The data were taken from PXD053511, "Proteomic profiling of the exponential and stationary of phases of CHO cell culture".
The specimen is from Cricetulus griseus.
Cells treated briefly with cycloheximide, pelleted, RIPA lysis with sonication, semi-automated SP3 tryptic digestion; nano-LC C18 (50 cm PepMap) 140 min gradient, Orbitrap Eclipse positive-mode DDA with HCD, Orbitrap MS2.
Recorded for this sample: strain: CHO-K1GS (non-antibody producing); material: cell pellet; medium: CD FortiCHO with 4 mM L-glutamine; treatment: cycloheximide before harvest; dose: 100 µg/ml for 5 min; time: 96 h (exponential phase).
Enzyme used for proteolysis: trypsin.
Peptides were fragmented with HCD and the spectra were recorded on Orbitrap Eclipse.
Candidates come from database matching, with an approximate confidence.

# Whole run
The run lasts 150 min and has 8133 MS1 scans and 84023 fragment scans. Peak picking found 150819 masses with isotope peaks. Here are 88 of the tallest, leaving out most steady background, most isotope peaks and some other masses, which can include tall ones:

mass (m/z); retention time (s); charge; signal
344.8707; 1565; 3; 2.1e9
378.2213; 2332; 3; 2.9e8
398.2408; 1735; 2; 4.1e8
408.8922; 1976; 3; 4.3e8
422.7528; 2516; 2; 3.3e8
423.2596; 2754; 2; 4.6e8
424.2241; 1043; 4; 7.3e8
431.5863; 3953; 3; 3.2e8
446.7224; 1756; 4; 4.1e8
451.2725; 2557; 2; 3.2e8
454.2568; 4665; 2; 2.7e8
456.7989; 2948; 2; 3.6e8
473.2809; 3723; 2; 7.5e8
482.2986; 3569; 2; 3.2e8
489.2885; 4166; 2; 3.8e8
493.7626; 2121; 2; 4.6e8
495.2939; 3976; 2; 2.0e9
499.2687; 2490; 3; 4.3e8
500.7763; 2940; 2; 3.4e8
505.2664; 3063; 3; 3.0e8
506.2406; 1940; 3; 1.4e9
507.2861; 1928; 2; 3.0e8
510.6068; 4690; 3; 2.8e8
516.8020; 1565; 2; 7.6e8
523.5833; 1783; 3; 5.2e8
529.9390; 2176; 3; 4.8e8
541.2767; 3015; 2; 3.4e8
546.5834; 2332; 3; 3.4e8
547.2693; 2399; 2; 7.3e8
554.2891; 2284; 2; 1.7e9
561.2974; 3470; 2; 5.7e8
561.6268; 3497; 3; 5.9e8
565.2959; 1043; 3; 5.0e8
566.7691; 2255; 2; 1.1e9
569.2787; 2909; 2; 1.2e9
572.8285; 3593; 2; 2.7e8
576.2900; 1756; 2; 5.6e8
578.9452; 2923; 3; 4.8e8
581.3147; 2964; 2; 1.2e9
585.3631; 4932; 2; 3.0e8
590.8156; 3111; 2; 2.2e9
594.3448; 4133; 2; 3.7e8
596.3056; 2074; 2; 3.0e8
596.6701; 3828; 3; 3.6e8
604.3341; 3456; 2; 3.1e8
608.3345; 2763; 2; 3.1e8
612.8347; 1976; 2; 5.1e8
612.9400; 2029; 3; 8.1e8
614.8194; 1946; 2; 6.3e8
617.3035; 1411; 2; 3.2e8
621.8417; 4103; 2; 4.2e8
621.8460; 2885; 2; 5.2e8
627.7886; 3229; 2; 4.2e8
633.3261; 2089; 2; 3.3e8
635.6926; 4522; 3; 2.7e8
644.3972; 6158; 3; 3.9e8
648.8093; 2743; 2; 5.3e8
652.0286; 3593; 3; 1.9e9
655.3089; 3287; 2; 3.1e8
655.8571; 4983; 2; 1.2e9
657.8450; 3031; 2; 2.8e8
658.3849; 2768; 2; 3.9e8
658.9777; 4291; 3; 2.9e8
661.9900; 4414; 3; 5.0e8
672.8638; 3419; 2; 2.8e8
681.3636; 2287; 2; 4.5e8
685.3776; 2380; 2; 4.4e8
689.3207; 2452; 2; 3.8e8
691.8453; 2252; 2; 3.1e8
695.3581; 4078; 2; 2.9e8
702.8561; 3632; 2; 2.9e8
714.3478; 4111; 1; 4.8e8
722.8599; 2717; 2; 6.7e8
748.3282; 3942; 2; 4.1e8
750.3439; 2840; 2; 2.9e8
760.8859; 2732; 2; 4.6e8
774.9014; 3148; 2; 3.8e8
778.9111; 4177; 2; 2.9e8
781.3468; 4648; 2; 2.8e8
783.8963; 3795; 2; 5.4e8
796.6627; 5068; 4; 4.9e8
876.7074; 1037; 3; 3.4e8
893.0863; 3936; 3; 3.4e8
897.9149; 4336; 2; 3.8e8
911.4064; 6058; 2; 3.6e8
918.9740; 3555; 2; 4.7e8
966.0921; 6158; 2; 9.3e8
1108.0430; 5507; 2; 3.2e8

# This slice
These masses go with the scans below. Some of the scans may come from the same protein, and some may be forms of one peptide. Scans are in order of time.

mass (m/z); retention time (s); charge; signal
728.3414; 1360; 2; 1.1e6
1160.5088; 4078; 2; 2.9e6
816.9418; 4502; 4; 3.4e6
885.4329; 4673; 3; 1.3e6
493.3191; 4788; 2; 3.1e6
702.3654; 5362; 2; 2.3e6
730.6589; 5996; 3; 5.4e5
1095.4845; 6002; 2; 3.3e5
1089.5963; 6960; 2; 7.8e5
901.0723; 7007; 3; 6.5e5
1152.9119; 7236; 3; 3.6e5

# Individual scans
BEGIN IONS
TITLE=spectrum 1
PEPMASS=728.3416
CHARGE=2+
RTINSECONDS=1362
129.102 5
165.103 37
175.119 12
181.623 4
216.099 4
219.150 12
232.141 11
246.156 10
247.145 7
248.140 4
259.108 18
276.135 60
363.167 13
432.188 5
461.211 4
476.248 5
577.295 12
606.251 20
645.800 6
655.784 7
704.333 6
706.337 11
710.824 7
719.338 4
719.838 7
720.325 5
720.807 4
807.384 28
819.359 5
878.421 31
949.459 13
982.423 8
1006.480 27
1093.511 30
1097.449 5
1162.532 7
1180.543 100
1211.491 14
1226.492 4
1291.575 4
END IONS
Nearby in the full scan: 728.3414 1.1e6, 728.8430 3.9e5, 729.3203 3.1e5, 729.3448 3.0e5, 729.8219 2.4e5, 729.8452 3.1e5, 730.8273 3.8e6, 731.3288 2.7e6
Labelled peaks: [(175.119, "y1 +R"), (246.156, "y2 +A"), (476.248, "y4 +TE"), (577.295, "y5 +T"), (706.337, "y6 +E"), (807.384, "y7 +T"), (878.421, "y8 +A"), (949.459, "y9 +A"), (1006.480, "y10 +G"), (1093.511, "y11 +S"), (1180.543, "y12 +S"), (276.135, "b2 +FQ"), (363.167, "b3 +S"), (1162.532, "y12-H2O"), (1291.575, "y13-NH3"), (645.800, "y13-H2O²⁺"), (259.108, "b2-NH3"), (432.188, "b4-H2O"), (248.140, "a2"), (719.338, "precursor-H2O²⁺"), (216.099, "int QS")]
Sequences that fit:
* FQSSGAATETTEAR | 99%
Protein: [histone H3]-lysine(4) N-methyltransferase (Setd1a, A0A9J7JHN1)
Likely co-fragmented peptide: FVNDYDKDNDGR, charge 2, m/z 729.32; its peaks: y2 232.141, b2 247.145, y4 461.211, y6 704.333, y7 819.359, y8 982.423, y9 1097.449, y10 1211.491, b10 1226.492

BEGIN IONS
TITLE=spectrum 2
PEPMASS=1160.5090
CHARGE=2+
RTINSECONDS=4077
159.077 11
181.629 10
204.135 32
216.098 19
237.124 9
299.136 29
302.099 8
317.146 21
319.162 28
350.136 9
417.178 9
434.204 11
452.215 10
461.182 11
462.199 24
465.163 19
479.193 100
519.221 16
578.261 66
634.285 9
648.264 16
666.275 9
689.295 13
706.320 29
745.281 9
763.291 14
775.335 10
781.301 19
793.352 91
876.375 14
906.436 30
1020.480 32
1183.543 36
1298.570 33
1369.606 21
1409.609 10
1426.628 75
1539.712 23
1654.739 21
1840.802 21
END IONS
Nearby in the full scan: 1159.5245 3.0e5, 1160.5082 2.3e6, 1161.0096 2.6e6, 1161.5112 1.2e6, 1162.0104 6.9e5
Labelled peaks: [(204.135, "y2 +GK"), (319.162, "y3 +D"), (479.193, "y4 +C[+57.0215]"), (578.261, "y5 +V"), (706.320, "y6 +Q"), (793.352, "y7 +S"), (906.436, "y8 +L"), (1020.480, "y9 +N"), (1183.543, "y10 +Y"), (1298.570, "y11 +D"), (1369.606, "y12 +A"), (1426.628, "y13 +G"), (1539.712, "y14 +L"), (1654.739, "y15 +D"), (1840.802, "y17 +GE"), (159.077, "b2 +TG"), (216.098, "b3 +G"), (317.146, "b4 +T"), (666.275, "b7 +YGE"), (781.301, "b8 +D"), (461.182, "y4-H2O"), (689.295, "y6-NH3"), (775.335, "y7-H2O"), (1409.609, "y13-NH3"), (299.136, "b4-H2O"), (462.199, "b5-H2O"), (519.221, "b6-H2O"), (648.264, "b7-H2O"), (763.291, "b8-H2O"), (876.375, "b9-H2O"), (302.099, "int GED"), (350.136, "int YGE"), (465.163, "int YGED")]
Sequences that fit:
* TGGTYGEDLGADYNLSQVC[+57.0215]DGK | 99%
Protein: Fatty acid synthase (Fasn, G3GXD7)

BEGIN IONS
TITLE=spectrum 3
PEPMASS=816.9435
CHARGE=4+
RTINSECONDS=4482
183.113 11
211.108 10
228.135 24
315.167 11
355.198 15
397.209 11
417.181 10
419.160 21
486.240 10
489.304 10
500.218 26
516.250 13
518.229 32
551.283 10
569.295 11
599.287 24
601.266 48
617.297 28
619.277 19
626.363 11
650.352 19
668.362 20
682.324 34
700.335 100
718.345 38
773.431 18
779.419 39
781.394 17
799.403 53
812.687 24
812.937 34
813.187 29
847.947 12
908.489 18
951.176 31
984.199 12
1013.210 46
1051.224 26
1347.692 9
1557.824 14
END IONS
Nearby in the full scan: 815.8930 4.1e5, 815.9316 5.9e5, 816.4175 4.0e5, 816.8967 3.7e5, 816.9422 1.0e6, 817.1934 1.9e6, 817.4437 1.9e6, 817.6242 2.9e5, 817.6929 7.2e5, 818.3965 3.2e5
Labelled peaks: [(489.304, "y5"), (626.363, "y6 +H"), (773.431, "y7 +F"), (1347.692, "y13"), (1557.824, "y15 +PI"), (779.419, "y15²⁺"), (847.947, "y16²⁺ +H"), (908.489, "y25³⁺"), (951.176, "y26³⁺ +Q"), (984.199, "y27³⁺ +V"), (1013.210, "y28³⁺ +S"), (1051.224, "y29³⁺ +N"), (228.135, "b2 +LN"), (315.167, "b3 +S"), (211.108, "b2-NH3"), (397.209, "b4-NH3"), (812.687, "precursor-NH3⁴⁺"), (812.937, "precursor-NH3⁴⁺ iso1"), (813.187, "precursor-NH3⁴⁺ iso2")]
Sequences that fit:
* LNSVQSSERPLFLVHPIEGSTTVFHSLAAK | 90%
Protein: Fatty acid synthase (Fasn, G3GXD7)

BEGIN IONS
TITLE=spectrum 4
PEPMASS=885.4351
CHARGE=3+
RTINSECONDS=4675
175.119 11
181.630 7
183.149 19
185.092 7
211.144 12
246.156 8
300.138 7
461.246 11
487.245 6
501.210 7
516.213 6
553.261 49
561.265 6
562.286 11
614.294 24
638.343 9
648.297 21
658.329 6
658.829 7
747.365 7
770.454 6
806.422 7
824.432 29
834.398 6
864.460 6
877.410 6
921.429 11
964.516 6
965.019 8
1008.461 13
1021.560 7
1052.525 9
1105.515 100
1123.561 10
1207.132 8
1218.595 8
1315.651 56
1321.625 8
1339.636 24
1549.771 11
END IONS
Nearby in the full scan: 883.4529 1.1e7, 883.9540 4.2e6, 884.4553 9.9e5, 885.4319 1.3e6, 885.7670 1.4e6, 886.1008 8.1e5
Labelled peaks: [(175.119, "y1 +R"), (246.156, "y2 +A"), (561.265, "y5 +GEE"), (648.297, "y6 +S"), (747.365, "y7 +V"), (834.398, "y8 +S"), (921.429, "y9 +S"), (1008.461, "y10 +S"), (1105.515, "y11 +P"), (553.261, "y11²⁺"), (1218.595, "y12 +L"), (1315.651, "y13 +P"), (658.329, "y13²⁺"), (501.210, "b4"), (614.294, "b5 +L"), (824.432, "b7 +PL"), (461.246, "b8²⁺ +P"), (1052.525, "b9 +M"), (1123.561, "b10 +A"), (562.286, "b10²⁺"), (1339.636, "b12 +SE"), (1549.771, "b14 +PL"), (806.422, "b7-H2O"), (1321.625, "b12-H2O"), (183.149, "int LP-CO"), (185.092, "int PS"), (211.144, "int LP"), (300.138, "int PMA"), (516.213, "int PMASE"), (658.829, "y13²⁺ iso1")]
Sequences that fit:
* EAYHLPLPMASEPLPSSSVSGEEAR | 99%
Protein: [histone H3]-lysine(4) N-methyltransferase (Setd1a, A0A9J7JHN1)

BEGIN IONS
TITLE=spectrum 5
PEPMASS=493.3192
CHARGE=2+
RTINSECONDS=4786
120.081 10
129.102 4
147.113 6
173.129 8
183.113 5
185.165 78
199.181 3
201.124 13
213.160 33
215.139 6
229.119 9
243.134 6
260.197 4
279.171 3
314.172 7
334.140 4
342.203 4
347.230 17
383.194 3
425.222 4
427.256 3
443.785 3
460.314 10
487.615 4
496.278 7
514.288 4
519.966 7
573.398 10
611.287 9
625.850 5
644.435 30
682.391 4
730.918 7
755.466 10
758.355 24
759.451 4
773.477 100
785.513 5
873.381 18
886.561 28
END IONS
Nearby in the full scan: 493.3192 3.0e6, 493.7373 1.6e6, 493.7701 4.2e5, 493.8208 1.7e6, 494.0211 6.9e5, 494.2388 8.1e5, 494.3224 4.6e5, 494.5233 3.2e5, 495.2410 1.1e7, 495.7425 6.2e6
Labelled peaks: [(147.113, "y1 +K"), (260.197, "y2 +L"), (347.230, "y3 +S"), (460.314, "y4 +L"), (573.398, "y5 +L"), (644.435, "y6 +A"), (773.477, "y7 +E"), (886.561, "y8 +L"), (443.785, "y8²⁺"), (213.160, "b2 +VL"), (342.203, "b3 +E"), (129.102, "y1-H2O"), (755.466, "y7-H2O"), (185.165, "a2"), (173.129, "int LS-CO"), (183.113, "int LS-H2O"), (201.124, "int LS"), (215.139, "int LE-CO"), (243.134, "int LE"), (314.172, "int LEA"), (427.256, "int LEAL")]
Sequences that fit:
* VLEALLSLK | 99%
Protein: Fatty acid synthase (Fasn, G3GXD7)
Likely co-fragmented peptide: LDFGEFMK, charge 2, m/z 493.74; its peaks: b2 229.119, y3 425.222, y5 611.287, y6 758.355, y7 873.381

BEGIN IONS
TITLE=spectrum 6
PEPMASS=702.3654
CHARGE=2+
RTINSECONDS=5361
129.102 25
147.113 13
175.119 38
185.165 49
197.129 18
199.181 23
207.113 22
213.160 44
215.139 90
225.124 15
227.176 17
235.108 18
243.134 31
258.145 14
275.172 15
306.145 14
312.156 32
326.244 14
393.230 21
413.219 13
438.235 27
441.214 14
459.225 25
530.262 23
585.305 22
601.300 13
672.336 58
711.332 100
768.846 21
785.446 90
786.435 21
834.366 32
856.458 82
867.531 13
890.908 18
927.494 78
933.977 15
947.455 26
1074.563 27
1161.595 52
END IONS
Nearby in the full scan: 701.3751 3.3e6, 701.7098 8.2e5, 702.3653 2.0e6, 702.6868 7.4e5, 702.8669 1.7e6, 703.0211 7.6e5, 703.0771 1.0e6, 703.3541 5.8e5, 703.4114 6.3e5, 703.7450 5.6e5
Labelled peaks: [(147.113, "y1 +K"), (275.172, "y2 +Q"), (438.235, "y3 +Y"), (585.305, "y4 +F"), (672.336, "y5 +S"), (856.458, "y7 +AL"), (927.494, "y8 +A"), (1074.563, "y9 +F"), (1161.595, "y10 +S"), (243.134, "b2 +EL"), (129.102, "y1-H2O"), (258.145, "y2-NH3"), (225.124, "b2-H2O"), (312.156, "b3-H2O"), (459.225, "b4-H2O"), (530.262, "b5-H2O"), (601.300, "b6-H2O"), (215.139, "a2"), (207.113, "int SF-CO"), (235.108, "int SF"), (306.145, "int SFA")]
Sequences that fit:
* ELSFAALSFYQK | 99%
Protein: Fatty acid synthase (Fasn, G3GXD7)

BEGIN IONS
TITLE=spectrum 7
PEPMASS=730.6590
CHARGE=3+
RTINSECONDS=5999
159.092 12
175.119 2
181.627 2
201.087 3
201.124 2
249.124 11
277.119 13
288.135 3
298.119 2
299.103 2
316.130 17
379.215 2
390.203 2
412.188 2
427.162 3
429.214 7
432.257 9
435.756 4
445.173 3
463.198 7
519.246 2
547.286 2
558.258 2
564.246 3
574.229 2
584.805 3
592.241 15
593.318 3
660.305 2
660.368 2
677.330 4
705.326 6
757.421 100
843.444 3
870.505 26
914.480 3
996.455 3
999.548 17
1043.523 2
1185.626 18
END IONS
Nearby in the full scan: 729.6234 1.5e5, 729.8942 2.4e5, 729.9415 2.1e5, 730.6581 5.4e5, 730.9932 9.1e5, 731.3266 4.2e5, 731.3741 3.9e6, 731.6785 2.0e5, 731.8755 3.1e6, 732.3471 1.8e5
Labelled peaks: [(843.444, "y6"), (914.480, "y7 +A"), (1043.523, "y8 +E")]
Sequences that fit:
* MTPGC[+57.0215]EAEAEAEAIC[+57.0215]YFIK | 60%
Protein: Fatty acid synthase (Fasn, G3GXD7), if the peptide is right
Likely co-fragmented peptide: FEWELPLDGSLR, charge 2, m/z 731.37; its peaks: y1 175.119, b2 277.119, y4 432.257, b3 463.198, y5 547.286, b4 592.241, y6 660.368, b5 705.326, y7 757.421, y8 870.505, y9 999.548, y10 1185.626

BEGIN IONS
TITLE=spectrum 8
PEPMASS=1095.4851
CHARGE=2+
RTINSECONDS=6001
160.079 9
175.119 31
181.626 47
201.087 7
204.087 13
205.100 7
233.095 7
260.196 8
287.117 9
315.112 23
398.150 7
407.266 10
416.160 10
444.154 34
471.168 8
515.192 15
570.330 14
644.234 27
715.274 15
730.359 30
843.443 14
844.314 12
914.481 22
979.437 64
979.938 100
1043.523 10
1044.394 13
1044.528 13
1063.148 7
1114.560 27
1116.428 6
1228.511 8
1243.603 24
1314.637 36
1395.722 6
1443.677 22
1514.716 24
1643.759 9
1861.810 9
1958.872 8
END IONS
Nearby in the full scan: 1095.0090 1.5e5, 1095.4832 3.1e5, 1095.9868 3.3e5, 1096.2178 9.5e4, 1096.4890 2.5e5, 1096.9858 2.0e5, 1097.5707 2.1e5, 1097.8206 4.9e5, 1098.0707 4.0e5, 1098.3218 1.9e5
Labelled peaks: [(260.196, "y2 +IK"), (407.266, "y3 +F"), (570.330, "y4 +Y"), (730.359, "y5 +C[+57.0215]"), (843.443, "y6 +I"), (914.481, "y7 +A"), (1043.523, "y8 +E"), (1114.560, "y9 +A"), (1243.603, "y10 +E"), (1314.637, "y11 +A"), (1443.677, "y12 +E"), (1514.716, "y13 +A"), (1643.759, "y14 +E"), (979.437, "y17²⁺ +PGC[+57.0215]"), (233.095, "b2 +MT"), (205.100, "a2"), (201.087, "int EA"), (315.112, "int PGC[+57.0215]"), (416.160, "int TPGC[+57.0215]"), (444.154, "int PGC[+57.0215]E"), (471.168, "int C[+57.0215]YF"), (515.192, "int PGC[+57.0215]EA"), (644.234, "int PGC[+57.0215]EAE"), (979.938, "y17²⁺ iso1")]
Sequences that fit:
* MTPGC[+57.0215]EAEAEAEAIC[+57.0215]YFIK | 99%
Protein: Fatty acid synthase (Fasn, G3GXD7)

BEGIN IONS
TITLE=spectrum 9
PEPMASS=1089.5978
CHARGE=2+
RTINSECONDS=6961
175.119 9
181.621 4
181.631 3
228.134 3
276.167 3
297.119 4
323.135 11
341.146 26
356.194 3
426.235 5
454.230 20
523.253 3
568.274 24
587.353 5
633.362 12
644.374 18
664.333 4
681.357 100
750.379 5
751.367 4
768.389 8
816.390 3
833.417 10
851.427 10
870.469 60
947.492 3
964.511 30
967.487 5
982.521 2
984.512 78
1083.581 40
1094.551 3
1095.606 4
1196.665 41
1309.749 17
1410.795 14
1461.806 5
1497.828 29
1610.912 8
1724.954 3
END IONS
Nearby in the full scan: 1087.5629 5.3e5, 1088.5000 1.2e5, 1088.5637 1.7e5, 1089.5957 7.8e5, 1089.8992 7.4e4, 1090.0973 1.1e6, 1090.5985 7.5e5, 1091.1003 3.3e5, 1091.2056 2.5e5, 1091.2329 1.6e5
Labelled peaks: [(175.119, "y1 +R"), (276.167, "y2 +T"), (587.353, "y5 +PTL"), (644.374, "y6 +G"), (870.469, "y8 +PE"), (984.512, "y9 +N"), (1083.581, "y10 +V"), (1196.665, "y11 +L"), (1309.749, "y12 +L"), (1410.795, "y13 +T"), (1497.828, "y14 +S"), (1610.912, "y15 +L"), (1724.954, "y16 +N"), (341.146, "b3 +[-17.0265]-QTQ"), (454.230, "b4 +L"), (568.274, "b5 +N"), (681.357, "b6 +L"), (768.389, "b7 +S"), (982.521, "b9 +TL"), (1095.606, "b10 +L"), (967.487, "y9-NH3"), (323.135, "b3-H2O"), (664.333, "b6-NH3"), (750.379, "b7-H2O"), (751.367, "b7-NH3"), (851.427, "b8-H2O"), (964.511, "b9-H2O"), (426.235, "a4"), (228.134, "int LN"), (356.194, "int QLN")]
Sequences that fit:
* [-17.0265]-QTQLNLSTLLVNPEGPTLTR | 99%
Protein: Fatty acid synthase (Fasn, G3GXD7)

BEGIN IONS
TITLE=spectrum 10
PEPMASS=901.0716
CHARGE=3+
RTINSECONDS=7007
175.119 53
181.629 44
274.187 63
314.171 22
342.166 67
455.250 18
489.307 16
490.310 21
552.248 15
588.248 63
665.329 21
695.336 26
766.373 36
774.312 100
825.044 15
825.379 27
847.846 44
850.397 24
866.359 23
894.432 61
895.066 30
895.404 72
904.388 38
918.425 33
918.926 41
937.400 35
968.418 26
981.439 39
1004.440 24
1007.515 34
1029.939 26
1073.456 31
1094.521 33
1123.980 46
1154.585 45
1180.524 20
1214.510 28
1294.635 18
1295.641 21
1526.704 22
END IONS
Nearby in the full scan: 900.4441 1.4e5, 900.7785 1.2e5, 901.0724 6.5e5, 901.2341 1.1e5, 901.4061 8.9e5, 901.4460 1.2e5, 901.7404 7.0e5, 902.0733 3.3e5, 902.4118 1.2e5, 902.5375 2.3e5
Labelled peaks: none
Sequences that fit: no peptide assigned

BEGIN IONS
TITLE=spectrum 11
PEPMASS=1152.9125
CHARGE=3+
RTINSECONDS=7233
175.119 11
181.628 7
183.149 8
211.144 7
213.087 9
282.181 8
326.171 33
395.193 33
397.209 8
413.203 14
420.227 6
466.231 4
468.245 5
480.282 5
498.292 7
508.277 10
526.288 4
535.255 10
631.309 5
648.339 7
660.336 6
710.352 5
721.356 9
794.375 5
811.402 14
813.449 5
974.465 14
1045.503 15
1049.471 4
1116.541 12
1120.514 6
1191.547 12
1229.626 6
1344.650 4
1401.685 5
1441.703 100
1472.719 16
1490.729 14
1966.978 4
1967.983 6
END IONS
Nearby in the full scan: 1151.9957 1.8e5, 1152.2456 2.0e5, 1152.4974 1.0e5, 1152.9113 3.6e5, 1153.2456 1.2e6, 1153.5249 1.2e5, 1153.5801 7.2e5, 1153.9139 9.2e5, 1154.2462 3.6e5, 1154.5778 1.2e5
Labelled peaks: [(420.227, "y3 +C[+57.0215]IK"), (535.255, "y4 +D"), (648.339, "y5 +I"), (811.402, "y6 +Y"), (974.465, "y7 +Y"), (1045.503, "y8 +A"), (1116.541, "y9 +A"), (1229.626, "y10 +L"), (1344.650, "y11 +D"), (1441.703, "y12 +P"), (721.356, "y12²⁺"), (1966.978, "y17"), (498.292, "b5"), (1490.729, "b14"), (631.309, "y5-NH3"), (794.375, "y6-NH3"), (282.181, "b3-H2O"), (480.282, "b5-H2O"), (813.449, "b8-H2O"), (1401.685, "b13-H2O"), (1472.719, "b14-H2O"), (183.149, "int PL-CO"), (211.144, "int PL"), (213.087, "int PD"), (326.171, "int PLD"), (397.209, "int APLD"), (413.203, "int PLDS"), (468.245, "int PDLAA"), (526.288, "int PLDSI"), (660.336, "int PTYGLQ"), (1967.983, "y17 iso1")]
Sequences that fit:
* LSVPTYGLQC[+57.0215]TQAAPLDSIPDLAAYYIDC[+57.0215]IK | 90%
Protein: Fatty acid synthase (Fasn, G3GXD7)

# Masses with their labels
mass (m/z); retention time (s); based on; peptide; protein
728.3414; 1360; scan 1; FQSSGAATETTEAR; Setd1a
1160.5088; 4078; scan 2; TGGTYGEDLGADYNLSQVC[+57.0215]DGK; Fasn
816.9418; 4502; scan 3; LNSVQSSERPLFLVHPIEGSTTVFHSLAAK; Fasn
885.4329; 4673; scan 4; EAYHLPLPMASEPLPSSSVSGEEAR; Setd1a
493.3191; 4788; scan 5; VLEALLSLK; Fasn
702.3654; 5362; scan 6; ELSFAALSFYQK; Fasn
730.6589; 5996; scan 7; MTPGC[+57.0215]EAEAEAEAIC[+57.0215]YFIK (uncertain); Fasn, if the peptide is right
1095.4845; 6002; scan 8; MTPGC[+57.0215]EAEAEAEAIC[+57.0215]YFIK; Fasn
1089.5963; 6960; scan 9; [-17.0265]-QTQLNLSTLLVNPEGPTLTR; Fasn
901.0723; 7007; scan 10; unlabelled; -
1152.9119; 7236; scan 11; LSVPTYGLQC[+57.0215]TQAAPLDSIPDLAAYYIDC[+57.0215]IK; Fasn

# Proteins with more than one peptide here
- Scans 1 and 4: 2 peptides of [histone H3]-lysine(4) N-methyltransferase (Setd1a, A0A9J7JHN1). These scans cover residues 204-217 and 760-784 of its 1723 residues.
- Scans 2, 3, 5, 6, 8, 9 and 11: 7 peptides of Fatty acid synthase (Fasn, G3GXD7). These scans cover residues 2206-2286, 2347-2365, 2375-2383, 2407-2418 and 2442-2463 of its 2503 residues. Scan 7 may belong here too.